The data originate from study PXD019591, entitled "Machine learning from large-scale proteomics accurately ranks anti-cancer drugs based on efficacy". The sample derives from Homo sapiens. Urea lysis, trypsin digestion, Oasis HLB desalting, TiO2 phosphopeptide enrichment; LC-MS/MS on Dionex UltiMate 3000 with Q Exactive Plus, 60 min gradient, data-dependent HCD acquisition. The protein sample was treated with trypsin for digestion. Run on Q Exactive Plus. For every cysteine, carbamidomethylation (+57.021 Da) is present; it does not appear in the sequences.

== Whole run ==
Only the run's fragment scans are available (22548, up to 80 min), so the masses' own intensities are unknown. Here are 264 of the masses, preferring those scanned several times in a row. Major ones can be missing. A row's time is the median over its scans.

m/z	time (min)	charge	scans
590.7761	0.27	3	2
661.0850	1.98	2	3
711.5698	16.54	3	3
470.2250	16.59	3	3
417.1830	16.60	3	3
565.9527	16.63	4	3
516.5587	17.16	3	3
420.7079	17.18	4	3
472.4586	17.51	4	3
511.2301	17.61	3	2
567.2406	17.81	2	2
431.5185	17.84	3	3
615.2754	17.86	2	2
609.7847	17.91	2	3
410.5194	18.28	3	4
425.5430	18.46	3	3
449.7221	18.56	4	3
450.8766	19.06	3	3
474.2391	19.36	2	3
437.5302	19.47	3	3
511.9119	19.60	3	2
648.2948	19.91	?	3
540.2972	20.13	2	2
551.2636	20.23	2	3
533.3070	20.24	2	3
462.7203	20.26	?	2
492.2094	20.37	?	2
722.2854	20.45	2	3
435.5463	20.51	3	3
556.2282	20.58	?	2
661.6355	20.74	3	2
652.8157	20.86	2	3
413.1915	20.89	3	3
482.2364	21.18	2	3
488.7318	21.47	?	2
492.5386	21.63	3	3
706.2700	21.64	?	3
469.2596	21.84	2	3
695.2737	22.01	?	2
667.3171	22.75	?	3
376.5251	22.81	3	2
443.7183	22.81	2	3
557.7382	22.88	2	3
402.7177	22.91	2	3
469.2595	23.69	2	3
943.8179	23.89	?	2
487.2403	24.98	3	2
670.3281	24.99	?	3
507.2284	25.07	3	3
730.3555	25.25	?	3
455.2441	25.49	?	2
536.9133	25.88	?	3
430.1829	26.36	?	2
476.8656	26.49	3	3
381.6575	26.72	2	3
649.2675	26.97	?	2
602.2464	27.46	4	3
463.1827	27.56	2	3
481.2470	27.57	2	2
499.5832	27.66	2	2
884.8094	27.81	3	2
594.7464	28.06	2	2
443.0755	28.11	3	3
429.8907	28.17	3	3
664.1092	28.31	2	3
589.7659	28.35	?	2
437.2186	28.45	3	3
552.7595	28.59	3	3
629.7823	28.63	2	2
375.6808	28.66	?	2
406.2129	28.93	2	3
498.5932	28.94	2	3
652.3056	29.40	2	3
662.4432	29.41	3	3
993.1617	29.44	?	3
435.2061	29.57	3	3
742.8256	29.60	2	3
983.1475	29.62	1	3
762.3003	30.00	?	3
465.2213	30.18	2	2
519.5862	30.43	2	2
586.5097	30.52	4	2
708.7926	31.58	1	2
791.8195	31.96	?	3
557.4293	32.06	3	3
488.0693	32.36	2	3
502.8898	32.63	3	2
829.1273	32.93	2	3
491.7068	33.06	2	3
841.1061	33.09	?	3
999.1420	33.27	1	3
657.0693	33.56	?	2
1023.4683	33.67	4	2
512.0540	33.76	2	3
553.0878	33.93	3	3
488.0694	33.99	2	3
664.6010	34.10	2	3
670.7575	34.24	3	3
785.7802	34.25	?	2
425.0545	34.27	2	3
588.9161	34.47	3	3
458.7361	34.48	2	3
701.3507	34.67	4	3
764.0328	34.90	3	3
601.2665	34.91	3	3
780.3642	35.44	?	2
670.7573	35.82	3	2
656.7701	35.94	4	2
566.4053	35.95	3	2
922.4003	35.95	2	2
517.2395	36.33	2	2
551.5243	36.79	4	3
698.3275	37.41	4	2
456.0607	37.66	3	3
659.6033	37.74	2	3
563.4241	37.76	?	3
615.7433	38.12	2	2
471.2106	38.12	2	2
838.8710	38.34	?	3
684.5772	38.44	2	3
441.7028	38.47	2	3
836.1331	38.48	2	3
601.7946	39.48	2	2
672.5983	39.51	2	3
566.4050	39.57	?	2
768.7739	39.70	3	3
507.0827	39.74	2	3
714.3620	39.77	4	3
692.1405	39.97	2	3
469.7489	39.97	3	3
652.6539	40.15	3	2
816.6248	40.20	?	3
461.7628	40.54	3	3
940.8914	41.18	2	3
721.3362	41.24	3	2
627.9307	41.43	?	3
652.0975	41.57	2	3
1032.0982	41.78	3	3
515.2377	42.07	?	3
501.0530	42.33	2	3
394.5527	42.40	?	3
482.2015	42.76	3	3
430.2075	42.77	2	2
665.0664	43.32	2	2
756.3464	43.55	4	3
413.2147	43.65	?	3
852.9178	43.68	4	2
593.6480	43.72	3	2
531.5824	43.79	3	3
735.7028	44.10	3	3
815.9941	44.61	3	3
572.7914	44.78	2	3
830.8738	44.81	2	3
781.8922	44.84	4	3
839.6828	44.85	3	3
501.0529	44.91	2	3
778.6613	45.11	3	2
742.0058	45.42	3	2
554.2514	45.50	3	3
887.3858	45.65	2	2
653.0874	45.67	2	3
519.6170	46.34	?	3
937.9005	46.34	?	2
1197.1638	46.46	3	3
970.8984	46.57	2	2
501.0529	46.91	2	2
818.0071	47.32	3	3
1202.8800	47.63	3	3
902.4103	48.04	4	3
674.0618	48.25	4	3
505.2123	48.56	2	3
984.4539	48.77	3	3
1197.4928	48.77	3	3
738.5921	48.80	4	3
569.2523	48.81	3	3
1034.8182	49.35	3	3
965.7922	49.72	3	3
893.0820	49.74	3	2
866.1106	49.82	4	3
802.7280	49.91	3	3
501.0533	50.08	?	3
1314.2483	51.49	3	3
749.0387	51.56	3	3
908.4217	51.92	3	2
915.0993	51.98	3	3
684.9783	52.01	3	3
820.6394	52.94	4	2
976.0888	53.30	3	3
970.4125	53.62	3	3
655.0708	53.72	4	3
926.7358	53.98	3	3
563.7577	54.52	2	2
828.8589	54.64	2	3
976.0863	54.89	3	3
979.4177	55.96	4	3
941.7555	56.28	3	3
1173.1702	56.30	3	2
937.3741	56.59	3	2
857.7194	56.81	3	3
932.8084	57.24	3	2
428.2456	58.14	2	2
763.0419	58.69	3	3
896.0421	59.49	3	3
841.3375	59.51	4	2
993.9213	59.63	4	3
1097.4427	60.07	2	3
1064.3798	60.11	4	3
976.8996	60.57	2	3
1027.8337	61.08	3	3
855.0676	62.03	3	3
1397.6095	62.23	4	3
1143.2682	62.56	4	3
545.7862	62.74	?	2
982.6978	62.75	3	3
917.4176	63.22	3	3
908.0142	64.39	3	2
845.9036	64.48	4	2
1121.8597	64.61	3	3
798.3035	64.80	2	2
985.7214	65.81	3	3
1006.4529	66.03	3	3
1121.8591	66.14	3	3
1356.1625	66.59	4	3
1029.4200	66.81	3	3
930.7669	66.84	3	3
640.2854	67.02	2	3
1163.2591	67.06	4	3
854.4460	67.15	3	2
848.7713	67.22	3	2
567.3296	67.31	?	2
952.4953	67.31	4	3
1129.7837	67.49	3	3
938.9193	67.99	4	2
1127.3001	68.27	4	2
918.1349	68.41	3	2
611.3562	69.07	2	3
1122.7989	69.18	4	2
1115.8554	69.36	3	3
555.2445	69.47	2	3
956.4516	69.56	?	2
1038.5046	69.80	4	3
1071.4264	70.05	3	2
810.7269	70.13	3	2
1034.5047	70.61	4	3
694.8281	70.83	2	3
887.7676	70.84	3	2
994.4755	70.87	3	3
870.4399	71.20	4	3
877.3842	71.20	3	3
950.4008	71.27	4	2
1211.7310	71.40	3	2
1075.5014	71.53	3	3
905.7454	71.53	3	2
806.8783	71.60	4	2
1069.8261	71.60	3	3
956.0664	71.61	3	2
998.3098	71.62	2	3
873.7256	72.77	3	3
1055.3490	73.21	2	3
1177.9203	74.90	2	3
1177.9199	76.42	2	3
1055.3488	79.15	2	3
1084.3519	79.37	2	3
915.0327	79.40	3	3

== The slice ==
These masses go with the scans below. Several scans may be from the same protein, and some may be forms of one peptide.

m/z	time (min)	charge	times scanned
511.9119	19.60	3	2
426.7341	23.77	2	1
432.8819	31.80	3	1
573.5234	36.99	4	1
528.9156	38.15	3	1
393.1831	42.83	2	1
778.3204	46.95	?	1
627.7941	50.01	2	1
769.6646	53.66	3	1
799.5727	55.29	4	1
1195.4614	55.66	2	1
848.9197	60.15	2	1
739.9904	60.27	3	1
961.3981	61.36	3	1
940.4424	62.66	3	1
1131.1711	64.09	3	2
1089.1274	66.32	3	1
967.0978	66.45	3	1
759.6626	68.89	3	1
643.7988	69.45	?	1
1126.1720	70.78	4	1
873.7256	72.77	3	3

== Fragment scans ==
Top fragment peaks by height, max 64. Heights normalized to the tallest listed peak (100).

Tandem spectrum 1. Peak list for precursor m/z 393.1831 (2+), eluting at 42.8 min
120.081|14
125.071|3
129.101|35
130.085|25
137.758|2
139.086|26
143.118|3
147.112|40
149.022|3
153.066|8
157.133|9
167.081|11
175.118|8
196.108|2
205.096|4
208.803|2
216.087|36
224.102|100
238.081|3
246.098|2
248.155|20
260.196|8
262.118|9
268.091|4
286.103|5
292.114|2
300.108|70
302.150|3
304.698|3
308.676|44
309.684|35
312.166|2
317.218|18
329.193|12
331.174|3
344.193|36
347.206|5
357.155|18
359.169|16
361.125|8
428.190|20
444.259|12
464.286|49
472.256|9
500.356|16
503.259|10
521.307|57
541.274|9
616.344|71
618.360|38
Plausible peptides:
- S[Phospho]PGFGIK (confidence 99%)
Peak annotations:
224.102	b3-H3PO4
521.307	y5
464.286	y4
147.112	y1
618.360	y6
344.193	prec-H3PO4++
129.101	y1-H2O
309.684	y6++
130.085	y1-NH3
428.190	b5-H3PO4
317.218	y3
359.169	int PGFG
120.081	F immonium
167.081	b2-H3PO4
472.256	int PGFGI
262.118	int GFG
541.274	b6-H3PO4
260.196	y2
205.096	int GF
302.150	int PGF

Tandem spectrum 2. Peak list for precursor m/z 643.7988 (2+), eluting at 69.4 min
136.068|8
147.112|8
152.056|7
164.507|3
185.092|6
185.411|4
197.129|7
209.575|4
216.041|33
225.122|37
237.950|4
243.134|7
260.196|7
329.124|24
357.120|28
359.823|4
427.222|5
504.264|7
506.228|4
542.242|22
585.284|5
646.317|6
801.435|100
Plausible peptides:
- [Acetyl]-S[Phospho]LYPSLEDLK (confidence 70%)
- [Acetyl]-SLY[Phospho]PSLEDLK (confidence 25%)
The doubt is over which residue is modified.
Peak annotations (best match):
801.435	y7
225.122	b2-H3PO4
542.242	int PSLED
147.112	y1
260.196	y2
504.264	y4
243.134	int LE
185.092	int PS

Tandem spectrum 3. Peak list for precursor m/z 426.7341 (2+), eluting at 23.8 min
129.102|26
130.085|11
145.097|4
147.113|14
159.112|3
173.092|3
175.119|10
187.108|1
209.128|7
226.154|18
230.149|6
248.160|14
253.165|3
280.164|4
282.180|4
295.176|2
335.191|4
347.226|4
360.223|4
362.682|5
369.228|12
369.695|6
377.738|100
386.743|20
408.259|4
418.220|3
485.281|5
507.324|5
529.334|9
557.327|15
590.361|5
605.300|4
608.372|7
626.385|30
Plausible peptides:
- KPS[Phospho]IVTK (confidence 99%)
Peak annotations:
377.738	prec-H3PO4++
626.385	y6-H3PO4
129.102	y1-H2O
226.154	b2
147.113	y1
248.160	y2
130.085	y1-NH3
529.334	y5-H3PO4
209.128	b2-NH3
608.372	b6-H3PO4
230.149	y2-H2O
507.324	b5-H3PO4
362.682	y6++
605.300	b5
408.259	b4-H3PO4
347.226	y3
418.220	prec-NH3++
295.176	b3-H3PO4

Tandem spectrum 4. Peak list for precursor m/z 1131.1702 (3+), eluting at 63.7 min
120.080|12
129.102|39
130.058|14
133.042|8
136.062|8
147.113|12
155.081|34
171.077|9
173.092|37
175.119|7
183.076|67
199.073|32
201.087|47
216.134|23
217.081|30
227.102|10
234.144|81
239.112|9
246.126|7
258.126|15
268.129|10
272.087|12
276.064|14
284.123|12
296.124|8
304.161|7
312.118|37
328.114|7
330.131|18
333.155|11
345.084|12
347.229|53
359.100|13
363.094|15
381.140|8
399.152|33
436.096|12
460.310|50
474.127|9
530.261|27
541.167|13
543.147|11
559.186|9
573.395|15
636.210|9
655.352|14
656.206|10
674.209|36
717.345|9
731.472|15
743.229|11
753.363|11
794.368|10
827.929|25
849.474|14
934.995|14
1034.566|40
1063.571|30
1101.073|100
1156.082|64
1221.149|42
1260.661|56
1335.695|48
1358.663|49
Plausible peptides:
- EAESCDCLQGFQLTHS[Phospho]LGGGTGSGMGTLLISK (confidence 65%)
- EAESCDCLQGFQLTHSLGGGT[Phospho]GSGMGTLLISK (confidence 10%)
- EAESCDCLQGFQLTHSLGGGT[Phospho]GSGMGTLLLSK (confidence 5%)
- other (confidence 20%)
Peak annotations (best match):
1101.073	y23-H3PO4++
234.144	y2
183.076	b2-H2O
1260.661	y14-H2O
347.229	y3
460.310	y4
1335.695	y15
201.087	b2
129.102	y1-H2O
312.118	b3-H2O
173.092	a2
674.209	b6-H2O
399.152	b4-H2O
199.073	int ES-H2O
217.081	int ES
1063.571	y11
827.929	y18-H3PO4++
216.134	y2-H2O
330.131	b3
731.472	y7
363.094	int SCD
573.395	y5
934.995	y20-H3PO4++
276.064	int CD
436.096	int CDC
120.080	F immonium
345.084	int SCD-H2O
147.113	y1
333.155	int QGF
239.112	int TH
559.186	b5-H2O
133.042	C(cam) immonium

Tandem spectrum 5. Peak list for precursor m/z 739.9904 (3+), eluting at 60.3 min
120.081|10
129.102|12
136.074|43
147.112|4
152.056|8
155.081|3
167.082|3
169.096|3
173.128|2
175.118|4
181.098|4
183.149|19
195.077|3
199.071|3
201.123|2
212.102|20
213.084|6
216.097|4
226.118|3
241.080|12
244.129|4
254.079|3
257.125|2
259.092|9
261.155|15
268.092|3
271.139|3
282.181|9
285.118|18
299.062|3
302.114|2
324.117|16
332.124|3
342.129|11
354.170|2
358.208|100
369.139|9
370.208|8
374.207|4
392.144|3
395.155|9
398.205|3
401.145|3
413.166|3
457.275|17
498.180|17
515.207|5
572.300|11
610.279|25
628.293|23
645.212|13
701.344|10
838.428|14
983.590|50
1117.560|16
Plausible peptides:
- QQEELPIYS[Phospho]SDFEDVPNK (confidence 40%)
- QQEELPIYSS[Phospho]DFEDVPNK (confidence 40%)
- QQEELPIY[Phospho]SSDFEDVPNK (confidence 15%)
The doubt is over which residue is modified.
Peak annotations (best match):
358.208	y3
136.074	Y immonium
610.279	b5-H2O
628.293	b5
212.102	int PN
457.275	y4
498.180	b4-NH3
261.155	y2
838.428	b7
129.102	y1-H2O
241.080	int EE-H2O
572.300	y5
120.081	F immonium
701.344	y6
369.139	b3-NH3
259.092	int EE
515.207	b4
374.207	int PIY
147.112	y1
244.129	y2-NH3
392.144	int DFE
257.125	b2

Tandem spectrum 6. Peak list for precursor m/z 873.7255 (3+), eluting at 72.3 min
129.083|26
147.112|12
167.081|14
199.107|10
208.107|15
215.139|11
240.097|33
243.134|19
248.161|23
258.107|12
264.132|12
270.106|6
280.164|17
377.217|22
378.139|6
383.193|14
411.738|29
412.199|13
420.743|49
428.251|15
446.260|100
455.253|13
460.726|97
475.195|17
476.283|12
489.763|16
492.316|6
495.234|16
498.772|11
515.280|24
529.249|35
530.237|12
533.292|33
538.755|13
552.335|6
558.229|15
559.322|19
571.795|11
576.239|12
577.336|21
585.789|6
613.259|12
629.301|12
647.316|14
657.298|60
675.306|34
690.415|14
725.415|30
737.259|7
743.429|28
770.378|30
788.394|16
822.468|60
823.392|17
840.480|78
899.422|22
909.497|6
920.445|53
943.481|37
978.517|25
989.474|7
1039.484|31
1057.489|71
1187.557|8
Plausible peptides:
- TPS[Phospho]PLVLEGT[Phospho]IEQSSPPLS[Phospho]PTTK (confidence 60%)
- TPS[Phospho]PLVLEGTIEQS[Phospho]SPPLS[Phospho]PTTK (confidence 20%)
- TPS[Phospho]PLVLEGTIEQSS[Phospho]PPLS[Phospho]PTTK (confidence 10%)
The doubt is over which residue is modified.
Peak annotations (best match):
446.260	y4
460.726	y8++
1057.489	b10-H3PO4
822.468	y8-H3PO4
657.298	b6-H2O
920.445	y8
675.306	b6
240.097	int EQ-H2O
770.378	b7-H2O
725.415	y7-H3PO4
411.738	y8-H3PO4++
515.280	y5-H3PO4
248.161	y2
899.422	b8-H2O
577.336	b6-H3PO4
243.134	int LE
823.392	y7
475.195	int PS[Phospho]PL
495.234	y9-H2O++
788.394	b7
428.251	y4-H2O
558.229	b5-H2O
690.415	b7-H3PO4
647.316	a6
538.755	y10-H2O++
455.253	y9-H3PO4++
412.199	y7++
147.112	y1
613.259	y5
258.107	int EQ
576.239	b5
498.772	y10-H3PO4++
215.139	int LE-CO
199.107	b2
989.474	y9-H2O
909.497	y9-H3PO4
552.335	int PLVLE
378.139	int S[Phospho]PL

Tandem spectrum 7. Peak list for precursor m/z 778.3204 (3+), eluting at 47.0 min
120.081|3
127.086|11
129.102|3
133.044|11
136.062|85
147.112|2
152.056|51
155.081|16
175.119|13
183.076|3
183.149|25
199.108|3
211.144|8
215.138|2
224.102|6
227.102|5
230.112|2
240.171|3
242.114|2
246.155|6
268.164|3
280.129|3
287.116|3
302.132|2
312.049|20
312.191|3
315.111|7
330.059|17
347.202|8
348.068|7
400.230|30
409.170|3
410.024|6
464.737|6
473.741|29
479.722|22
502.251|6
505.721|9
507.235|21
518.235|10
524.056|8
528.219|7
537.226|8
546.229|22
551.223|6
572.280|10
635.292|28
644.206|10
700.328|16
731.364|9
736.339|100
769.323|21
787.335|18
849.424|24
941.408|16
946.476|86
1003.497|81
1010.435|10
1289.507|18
Plausible peptides:
- [Acetyl]-AS[Phospho]PEHPGSPGCMGPITQCTAR (confidence 98%)
Peak annotations:
736.339	y6
946.476	y8
1003.497	y9
473.741	y8++
635.292	y5
183.149	int PI-CO
849.424	y7
546.229	b5-H3PO4
507.235	y4
1289.507	b13-H3PO4
787.335	b8-H3PO4
155.081	int PG
941.408	b10-H3PO4
175.119	y1
133.044	C(cam) immonium
127.086	int PG-CO
518.235	int PEHPG
644.206	b5
211.144	int PI
347.202	y3
315.111	int PGC
224.102	int PGS-H2O
551.223	b11-H3PO4++
464.737	y8-H2O++
246.155	y2
502.251	y9++
227.102	int PE
280.129	b3-H3PO4
409.170	b4-H3PO4
312.191	int PIT
268.164	int GPI
199.108	int PE-CO
183.076	b2-H3PO4
230.112	int TQ
215.138	int IT
242.114	int PGS

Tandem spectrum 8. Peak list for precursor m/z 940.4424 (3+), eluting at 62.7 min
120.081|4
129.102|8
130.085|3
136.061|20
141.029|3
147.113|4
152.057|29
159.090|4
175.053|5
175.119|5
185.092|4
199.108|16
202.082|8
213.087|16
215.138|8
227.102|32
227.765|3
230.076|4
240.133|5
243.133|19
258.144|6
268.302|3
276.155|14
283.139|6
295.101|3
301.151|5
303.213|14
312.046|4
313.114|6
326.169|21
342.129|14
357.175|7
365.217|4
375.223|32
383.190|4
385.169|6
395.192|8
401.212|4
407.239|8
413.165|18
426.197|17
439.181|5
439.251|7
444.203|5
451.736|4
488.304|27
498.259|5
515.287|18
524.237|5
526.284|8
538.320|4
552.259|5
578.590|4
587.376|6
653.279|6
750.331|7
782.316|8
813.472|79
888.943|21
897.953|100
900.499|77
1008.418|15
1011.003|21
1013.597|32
Plausible peptides:
- LENSVSAPEPDIS[Phospho]EEELSPEVIVEK (confidence 99%)
Peak annotations:
897.953	y16-H3PO4++
813.472	y7
900.499	y8
375.223	y3
1013.597	y9
227.102	int PE
488.304	y4
326.169	int PDI
1011.003	y18-H3PO4++
243.133	b2
426.197	b4-H2O
199.108	int PE-CO
213.087	int PD
342.129	int EPD
276.155	y2
129.102	y1-H2O
407.239	y7++
215.138	a2
395.192	int APEP
202.082	int NS
357.175	b3
439.251	int PEVI
587.376	y5
258.144	y2-H2O
283.139	int NSV-H2O
385.169	int SAPE
439.181	int PEPD
301.151	int NSV
444.203	b4
147.113	y1
185.092	int SP
538.320	int PEVIV
130.085	y1-NH3

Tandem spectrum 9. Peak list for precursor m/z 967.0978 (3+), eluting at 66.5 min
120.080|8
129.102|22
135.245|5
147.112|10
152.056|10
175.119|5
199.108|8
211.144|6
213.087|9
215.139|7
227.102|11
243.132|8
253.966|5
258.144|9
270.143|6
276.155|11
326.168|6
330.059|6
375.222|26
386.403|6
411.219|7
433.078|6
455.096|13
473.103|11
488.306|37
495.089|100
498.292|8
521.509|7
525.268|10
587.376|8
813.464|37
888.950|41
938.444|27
Plausible peptides:
- LENS[Phospho]VSAPEPDISEEELS[Phospho]PEVIVEK (confidence 35%)
- LENSVS[Phospho]APEPDISEEELS[Phospho]PEVIVEK (confidence 25%)
- LENSVSAPEPDIS[Phospho]EEELS[Phospho]PEVIVEK (confidence 25%)
- other (confidence 15%)
The doubt is over which residue is modified.
Peak annotations (best match):
813.464	y7
488.306	y4
375.222	y3
129.102	y1-H2O
276.155	y2
525.268	b5-H3PO4
147.112	y1
258.144	y2-H2O
243.132	b2
498.292	y9-H3PO4++
587.376	y5
215.139	a2
326.168	int PDI

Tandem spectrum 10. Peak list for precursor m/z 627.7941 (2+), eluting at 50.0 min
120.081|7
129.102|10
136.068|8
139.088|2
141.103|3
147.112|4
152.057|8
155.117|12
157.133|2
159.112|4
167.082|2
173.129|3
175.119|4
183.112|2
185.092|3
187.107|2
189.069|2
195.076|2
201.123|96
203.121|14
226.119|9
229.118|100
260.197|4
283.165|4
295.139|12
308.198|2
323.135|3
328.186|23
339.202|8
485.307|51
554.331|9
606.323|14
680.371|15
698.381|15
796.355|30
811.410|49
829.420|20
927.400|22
Plausible peptides:
- DLVMGSS[Phospho]PQLK (confidence 95%)
Peak annotations:
229.118	b2
201.123	a2
485.307	y4
796.355	y7
328.186	b3
927.400	y8
829.420	y8-H3PO4
698.381	y7-H3PO4
129.102	y1-H2O
226.119	int PQ
554.331	y5-H3PO4
339.202	int PQL
147.112	y1
260.197	y2
189.069	int MG

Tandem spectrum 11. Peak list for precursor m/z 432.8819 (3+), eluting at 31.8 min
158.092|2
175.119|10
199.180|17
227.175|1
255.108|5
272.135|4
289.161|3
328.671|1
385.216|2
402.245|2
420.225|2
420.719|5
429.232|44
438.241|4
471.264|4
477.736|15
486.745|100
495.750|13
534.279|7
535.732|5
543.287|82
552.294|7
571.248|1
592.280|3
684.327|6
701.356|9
Plausible peptides:
- LIDRTES[Phospho]LNR (confidence 80%)
- LIDRT[Phospho]ESLNR (confidence 20%)
The doubt is over which residue is modified.
Peak annotations (best match):
486.745	y8-H3PO4++
543.287	y9-H3PO4++
429.232	y7-H3PO4++
199.180	a2
175.119	y1
701.356	y6-H3PO4
535.732	y8++
471.264	y4-H3PO4
272.135	y2-NH3
592.280	y9++
289.161	y2
402.245	y3
385.216	y3-NH3
158.092	y1-NH3
227.175	b2

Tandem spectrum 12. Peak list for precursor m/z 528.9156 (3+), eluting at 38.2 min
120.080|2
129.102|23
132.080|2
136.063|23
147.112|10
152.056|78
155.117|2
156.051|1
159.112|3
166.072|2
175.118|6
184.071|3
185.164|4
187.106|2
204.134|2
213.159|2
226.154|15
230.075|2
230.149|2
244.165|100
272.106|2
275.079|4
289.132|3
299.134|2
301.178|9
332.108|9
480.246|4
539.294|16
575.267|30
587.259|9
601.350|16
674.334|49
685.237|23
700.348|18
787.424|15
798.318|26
Plausible peptides:
- KCS[Phospho]TQLLVSEDPK (confidence 80%)
- KCST[Phospho]QLLVSEDPK (confidence 20%)
The doubt is over which residue is modified.
Peak annotations (best match):
244.165	y2
674.334	y6
575.267	y5
798.318	b6
129.102	y1-H2O
136.063	b2-H2O++
685.237	b5
700.348	b6-H3PO4
226.154	y2-H2O
787.424	y7
147.112	y1
332.108	int SED
587.259	b5-H3PO4
185.164	int LV-CO
289.132	b2
159.112	int VS-CO
187.106	int VS
213.159	int LV
272.106	b2-NH3

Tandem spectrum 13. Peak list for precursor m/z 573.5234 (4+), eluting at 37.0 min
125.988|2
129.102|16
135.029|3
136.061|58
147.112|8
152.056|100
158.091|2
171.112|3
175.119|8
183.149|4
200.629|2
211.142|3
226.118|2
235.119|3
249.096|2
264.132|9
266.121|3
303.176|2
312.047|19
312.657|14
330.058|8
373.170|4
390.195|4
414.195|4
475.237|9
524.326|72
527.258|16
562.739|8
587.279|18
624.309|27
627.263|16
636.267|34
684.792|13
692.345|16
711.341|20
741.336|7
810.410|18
Plausible peptides:
- KSES[Phospho]PFRETEPLVSPHQDK (confidence 70%)
- KS[Phospho]ESPFRETEPLVSPHQDK (confidence 25%)
- KSESPFRET[Phospho]EPLVSPHQDK (confidence 5%)
The doubt is over which residue is modified.
Peak annotations (best match):
636.267	b10++
624.309	y5
711.341	y6
810.410	y7
587.279	b10-H3PO4++
692.345	b12-H3PO4++
129.102	y1-H2O
627.263	b10-H2O++
527.258	y4
312.657	y5++
684.792	b11++
264.132	y4++
562.739	b9-H2O++
147.112	y1
741.336	b12++
414.195	b4-H3PO4
183.149	int PL-CO
373.170	y3-NH3
390.195	y3
211.142	int PL
235.119	int PH

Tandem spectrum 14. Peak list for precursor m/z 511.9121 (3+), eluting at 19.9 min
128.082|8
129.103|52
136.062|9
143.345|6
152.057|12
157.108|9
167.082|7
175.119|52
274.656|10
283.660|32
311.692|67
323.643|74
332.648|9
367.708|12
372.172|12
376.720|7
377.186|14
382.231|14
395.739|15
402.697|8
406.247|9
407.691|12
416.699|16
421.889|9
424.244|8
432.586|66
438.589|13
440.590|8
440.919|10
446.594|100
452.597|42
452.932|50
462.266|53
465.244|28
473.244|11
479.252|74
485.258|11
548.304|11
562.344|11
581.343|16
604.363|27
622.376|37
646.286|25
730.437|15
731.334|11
Plausible peptides: unknown

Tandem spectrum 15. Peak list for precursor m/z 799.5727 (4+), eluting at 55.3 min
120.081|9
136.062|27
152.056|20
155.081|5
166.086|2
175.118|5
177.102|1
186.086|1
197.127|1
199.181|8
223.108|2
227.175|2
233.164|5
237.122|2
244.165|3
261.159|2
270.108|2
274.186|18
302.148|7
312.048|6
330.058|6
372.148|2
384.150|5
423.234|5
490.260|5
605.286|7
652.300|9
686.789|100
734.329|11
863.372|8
Plausible peptides:
- AGQDMGLEHGFEKPLDS[Phospho]AMS[Phospho]AEEDTDVR (confidence 90%)
Peak annotations:
274.186	y2
734.329	y6
120.081	F immonium
863.372	y7
605.286	y5
175.118	y1
490.260	y4
372.148	b4
237.122	y4-NH3++

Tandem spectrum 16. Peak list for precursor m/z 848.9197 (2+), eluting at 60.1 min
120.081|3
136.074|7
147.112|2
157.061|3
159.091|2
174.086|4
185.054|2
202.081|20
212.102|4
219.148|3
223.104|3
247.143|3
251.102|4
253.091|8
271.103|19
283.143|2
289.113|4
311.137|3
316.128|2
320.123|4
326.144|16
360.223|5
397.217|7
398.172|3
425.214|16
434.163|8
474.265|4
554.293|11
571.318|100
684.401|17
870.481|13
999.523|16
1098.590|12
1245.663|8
Plausible peptides:
- NSSYFVEWIPNNVK (confidence 99%)
Peak annotations:
571.318	y5
202.081	b2
271.103	b3-H2O
684.401	y6
999.523	y8
425.214	int PNNV
326.144	int PNN
870.481	y7
1098.590	y9
554.293	y5-NH3
434.163	b4-H2O
1245.663	y10
136.074	Y immonium
360.223	y3
289.113	b3
474.265	y4
174.086	a2
251.102	int SY
212.102	int PN
120.081	F immonium
398.172	int SYF
311.137	int YF
219.148	int FV-CO
247.143	int FV
147.112	y1
159.091	W immonium
316.128	int EW
283.143	int YF-CO
185.054	b2-NH3

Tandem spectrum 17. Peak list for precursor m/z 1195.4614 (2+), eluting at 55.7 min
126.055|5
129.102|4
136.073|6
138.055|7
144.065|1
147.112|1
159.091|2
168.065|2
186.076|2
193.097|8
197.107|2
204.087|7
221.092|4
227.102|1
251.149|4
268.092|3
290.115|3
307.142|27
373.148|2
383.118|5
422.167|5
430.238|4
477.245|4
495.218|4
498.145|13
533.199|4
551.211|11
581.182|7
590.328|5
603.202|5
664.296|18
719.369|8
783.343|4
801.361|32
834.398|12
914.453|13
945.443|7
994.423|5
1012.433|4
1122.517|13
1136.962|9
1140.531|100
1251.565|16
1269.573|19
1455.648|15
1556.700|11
Plausible peptides:
- GYTS[Phospho]DDDTWEPEIHLEDCK (confidence 65%)
- GYT[Phospho]SDDDTWEPEIHLEDCK (confidence 30%)
The doubt is over which residue is modified.
Peak annotations (best match):
1140.531	y9
801.361	y6
307.142	y2
1269.573	y10
664.296	y5
1251.565	y10-H2O
1455.648	y11
1122.517	y9-H2O
1556.700	y12
551.211	y4
719.369	int PEIHLE
193.097	a2
136.073	Y immonium
422.167	y3
590.328	int PEIHL
221.092	b2
129.102	y1-H2O
251.149	int IH
783.343	y6-H2O
533.199	y4-H2O
495.218	int HLED
477.245	int PEIH
290.115	y2-NH3
159.091	W immonium
227.102	int EP
147.112	y1

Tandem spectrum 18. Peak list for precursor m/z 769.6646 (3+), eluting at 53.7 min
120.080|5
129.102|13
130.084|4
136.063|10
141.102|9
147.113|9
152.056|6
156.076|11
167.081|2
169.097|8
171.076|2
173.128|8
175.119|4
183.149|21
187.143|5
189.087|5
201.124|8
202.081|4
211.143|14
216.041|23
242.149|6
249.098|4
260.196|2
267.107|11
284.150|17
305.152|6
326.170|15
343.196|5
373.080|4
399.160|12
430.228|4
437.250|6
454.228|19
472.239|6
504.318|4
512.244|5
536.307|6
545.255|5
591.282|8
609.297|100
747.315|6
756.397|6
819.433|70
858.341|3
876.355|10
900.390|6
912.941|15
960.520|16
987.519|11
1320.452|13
Plausible peptides:
- STLQDSDEYS[Phospho]NPAPLPLDQH (confidence 50%)
- STLQDSDEY[Phospho]SNPAPLPLDQH (confidence 45%)
The doubt is over which residue is modified.
Peak annotations (best match):
609.297	y5
819.433	y7
183.149	int PL-CO
454.228	int PLDQ
326.170	int PLD
211.143	int PL
1320.452	b11
399.160	y3
267.107	y2-NH3
156.076	y1
987.519	y9
876.355	b8
141.102	int PA-CO
591.282	y5-H2O
169.097	int PA
242.149	int LQ
536.307	int PLPLD
305.152	y5++
747.315	b7
189.087	b2
512.244	y4
343.196	int TLQ
545.255	b5
430.228	b4
858.341	b8-H2O
171.076	b2-H2O

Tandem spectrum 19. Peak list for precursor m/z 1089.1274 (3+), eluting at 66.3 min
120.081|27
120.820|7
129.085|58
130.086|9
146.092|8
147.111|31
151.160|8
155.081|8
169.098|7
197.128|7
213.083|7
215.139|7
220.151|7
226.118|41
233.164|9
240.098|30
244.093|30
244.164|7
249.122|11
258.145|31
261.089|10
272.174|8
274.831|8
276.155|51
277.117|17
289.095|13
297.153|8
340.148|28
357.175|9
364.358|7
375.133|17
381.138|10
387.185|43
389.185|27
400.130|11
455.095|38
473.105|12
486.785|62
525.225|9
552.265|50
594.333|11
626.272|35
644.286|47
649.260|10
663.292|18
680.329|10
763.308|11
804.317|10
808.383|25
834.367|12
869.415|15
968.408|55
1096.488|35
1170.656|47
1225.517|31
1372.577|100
Plausible peptides:
- ELDQGTPQYMENMEQVFEQCQQFEEK (confidence 90%)
Peak annotations:
1372.577	y10
968.408	y7
276.155	y2
552.265	y4
644.286	b6
387.185	y3-H2O
226.118	int PQ
626.272	b6-H2O
1096.488	y8
147.111	y1
258.145	y2-H2O
1225.517	y9
244.093	int DQ
340.148	b3-H2O
389.185	int PQY
120.081	F immonium
808.383	y6
663.292	y5-NH3
277.117	int FE
375.133	int MEN
869.415	b8
289.095	int QC
763.308	int PQYMEN
249.122	int FE-CO
261.089	int ME
680.329	y5
649.260	int PQYME
525.225	b5-H2O
357.175	int LDQ
130.086	y1-NH3
215.139	a2

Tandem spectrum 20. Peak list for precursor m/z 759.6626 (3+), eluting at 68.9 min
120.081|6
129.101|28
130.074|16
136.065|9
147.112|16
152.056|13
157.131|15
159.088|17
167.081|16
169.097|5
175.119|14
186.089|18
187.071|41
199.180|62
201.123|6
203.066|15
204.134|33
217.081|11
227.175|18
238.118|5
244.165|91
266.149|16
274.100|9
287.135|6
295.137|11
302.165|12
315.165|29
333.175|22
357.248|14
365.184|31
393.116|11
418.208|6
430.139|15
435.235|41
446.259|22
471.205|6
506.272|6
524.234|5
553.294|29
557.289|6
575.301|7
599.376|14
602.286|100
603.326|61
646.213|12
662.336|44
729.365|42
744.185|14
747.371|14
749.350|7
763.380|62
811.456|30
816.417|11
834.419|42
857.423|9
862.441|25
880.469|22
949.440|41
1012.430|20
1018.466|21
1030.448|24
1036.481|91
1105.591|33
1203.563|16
Plausible peptides:
- IISENSMDS[Phospho]AISDATSELEGK (confidence 40%)
- IISENS[Phospho]MDSAISDATSELEGK (confidence 35%)
- IIS[Phospho]ENSMDSAISDATSELEGK (confidence 25%)
The doubt is over which residue is modified.
Peak annotations (best match):
602.286	y12-NH3++
1036.481	y10
199.180	a2
763.380	y7
662.336	y6
834.419	y8
949.440	y9
187.071	int DA
204.134	y2
315.165	y3-H2O
129.101	y1-H2O
1030.448	b10-H3PO4
333.175	y3
446.259	y4
1018.466	y10-H2O
227.175	b2
147.112	y1
1203.563	y12-NH3
203.066	int SD
217.081	int SE
274.100	int SDA
575.301	y5
201.123	int IS
557.289	b5

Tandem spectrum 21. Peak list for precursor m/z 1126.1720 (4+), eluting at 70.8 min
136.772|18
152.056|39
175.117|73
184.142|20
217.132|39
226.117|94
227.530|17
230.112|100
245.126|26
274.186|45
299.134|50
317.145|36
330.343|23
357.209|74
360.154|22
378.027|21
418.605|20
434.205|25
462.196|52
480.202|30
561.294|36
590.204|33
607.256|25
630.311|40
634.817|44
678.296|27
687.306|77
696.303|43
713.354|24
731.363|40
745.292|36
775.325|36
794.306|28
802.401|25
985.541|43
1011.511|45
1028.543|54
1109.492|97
Plausible peptides:
- TQSYPTDWSDDES[Phospho]NNPFSSTDANGDSNPFDDDATS[Phospho]GTEVR (confidence 15%)
- TQSYPTDWSDDESNNPFS[Phospho]STDANGDSNPFDDDATS[Phospho]GTEVR (confidence 15%)
- TQSYPTDWSDDESNNPFSS[Phospho]TDANGDSNPFDDDATS[Phospho]GTEVR (confidence 15%)
- TQSYPTDWS[Phospho]DDESNNPFSSTDANGDSNPFDDDATS[Phospho]GTEVR (confidence 15%)
- other (confidence 40%)
The doubt is over which residue is modified.
Peak annotations (best match):
230.112	b2
175.117	y1
462.196	b4-H2O
299.134	b3-H2O
274.186	y2
696.303	y13-H3PO4++
630.311	y6-H3PO4
731.363	y7-H3PO4
217.132	int PF-CO
745.292	y13++
561.294	y5
775.325	b7-H2O
317.145	b3
590.204	int PFDDD
480.202	b4
678.296	b6
245.126	int PF
802.401	y8-H3PO4
360.154	int PFD

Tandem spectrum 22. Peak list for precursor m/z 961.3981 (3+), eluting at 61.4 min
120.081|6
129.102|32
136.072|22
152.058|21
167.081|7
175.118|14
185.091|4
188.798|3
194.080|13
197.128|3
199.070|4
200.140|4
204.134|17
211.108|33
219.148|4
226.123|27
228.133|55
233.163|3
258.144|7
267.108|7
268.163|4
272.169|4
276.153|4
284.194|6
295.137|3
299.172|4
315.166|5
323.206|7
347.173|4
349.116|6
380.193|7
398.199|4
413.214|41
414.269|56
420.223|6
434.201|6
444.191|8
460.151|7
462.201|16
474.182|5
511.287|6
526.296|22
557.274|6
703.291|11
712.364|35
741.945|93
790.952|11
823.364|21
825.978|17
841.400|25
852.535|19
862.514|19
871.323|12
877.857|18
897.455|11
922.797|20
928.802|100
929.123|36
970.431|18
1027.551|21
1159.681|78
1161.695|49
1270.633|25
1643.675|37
Plausible peptides:
- VQSGM[Oxidation]GLILQGY[Phospho]ES[Phospho]GSEEEGEIHEK (confidence 35%)
- VQSGM[Oxidation]GLILQGY[Phospho]ESGS[Phospho]EEEGEIHEK (confidence 30%)
- VQSGM[Oxidation]GLILQGYES[Phospho]GS[Phospho]EEEGEIHEK (confidence 25%)
The doubt is over which residue is modified.
Peak annotations (best match):
228.133	b2
413.214	y3
712.364	y6
211.108	b2-NH3
129.102	y1-H2O
841.400	y7
526.296	y4
970.431	y8
871.323	y15-H3PO4++
380.193	int EIH
258.144	y2-H2O
349.116	int SGM[Oxidation]G
284.194	int GLI
315.166	b3
200.140	a2
299.172	int LQG
276.153	y2

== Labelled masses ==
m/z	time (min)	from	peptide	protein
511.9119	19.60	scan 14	no label	-
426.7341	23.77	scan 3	KPS[Phospho]IVTK	ATRX
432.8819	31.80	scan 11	LIDRTES[Phospho]LNR (site uncertain)	LSP1
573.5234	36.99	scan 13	KSES[Phospho]PFRETEPLVSPHQDK (site uncertain)	SETD2
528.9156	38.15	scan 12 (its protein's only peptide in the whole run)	KCS[Phospho]TQLLVSEDPK (site uncertain)	CNST (rests on one peptide)
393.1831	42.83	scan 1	S[Phospho]PGFGIK	PRPF40B
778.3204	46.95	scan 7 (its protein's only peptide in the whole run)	[Acetyl]-AS[Phospho]PEHPGSPGCMGPITQCTAR	SNX20 (rests on one peptide)
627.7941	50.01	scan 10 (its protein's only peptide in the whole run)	DLVMGSS[Phospho]PQLK	SOWAHC (rests on one peptide)
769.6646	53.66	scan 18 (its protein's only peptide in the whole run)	STLQDSDEYS[Phospho]NPAPLPLDQH (site uncertain)	LPXN (rests on one peptide)
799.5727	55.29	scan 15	AGQDMGLEHGFEKPLDS[Phospho]AMS[Phospho]AEEDTDVR	MPHOSPH8
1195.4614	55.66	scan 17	GYTS[Phospho]DDDTWEPEIHLEDCK (site uncertain)	MPHOSPH8
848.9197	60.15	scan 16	NSSYFVEWIPNNVK	TUBB (or a close relative)
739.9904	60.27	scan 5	QQEELPIYS[Phospho]SDFEDVPNK (site uncertain)	SETD2
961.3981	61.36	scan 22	VQSGM[Oxidation]GLILQGY[Phospho]ES[Phospho]GSEEEGEIHEK (site uncertain)	PRP4K
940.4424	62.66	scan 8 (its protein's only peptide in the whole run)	LENSVSAPEPDIS[Phospho]EEELSPEVIVEK	ZNF184 (rests on one peptide)
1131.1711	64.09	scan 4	EAESCDCLQGFQLTHS[Phospho]LGGGTGSGMGTLLISK (site uncertain)	TUBB (or a close relative)
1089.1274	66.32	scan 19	ELDQGTPQYMENMEQVFEQCQQFEEK	PACSIN2
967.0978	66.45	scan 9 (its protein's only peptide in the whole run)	LENS[Phospho]VSAPEPDISEEELS[Phospho]PEVIVEK (site uncertain)	ZNF184 (rests on one peptide)
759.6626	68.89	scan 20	IISENSMDS[Phospho]AISDATSELEGK (site uncertain)	SETD2
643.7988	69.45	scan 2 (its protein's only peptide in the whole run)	[Acetyl]-S[Phospho]LYPSLEDLK (site uncertain)	SDCBP (or a close relative) (rests on one peptide)
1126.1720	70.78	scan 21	TQSYPTDWSDDES[Phospho]NNPFSSTDANGDSNPFDDDATS[Phospho]GTEVR (only a guess)	PACSIN2, if the peptide is right
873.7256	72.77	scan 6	TPS[Phospho]PLVLEGT[Phospho]IEQSSPPLS[Phospho]PTTK (site uncertain)	LSP1

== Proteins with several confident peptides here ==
- Scans 4 and 16: 2 peptides of Tubulin beta chain (TUBB, P07437). These scans cover residues 123-154 and 337-350 of its 444 residues. Each could also come from a close relative.
- Scans 5, 13 and 20: 3 peptides of Histone-lysine N-methyltransferase SETD2 (SETD2, Q9BYW2). These scans cover residues 741-759, 1198-1215 and 1883-1903 of its 2564 residues.
- Scans 6 and 11: 2 peptides of Lymphocyte-specific protein 1 (LSP1, P33241). These scans cover residues 175-207 of its 339 residues.
- Scans 15 and 17: 2 peptides of M-phase phosphoprotein 8 (MPHOSPH8, Q99549). These scans cover residues 82-100 and 300-327 of its 860 residues.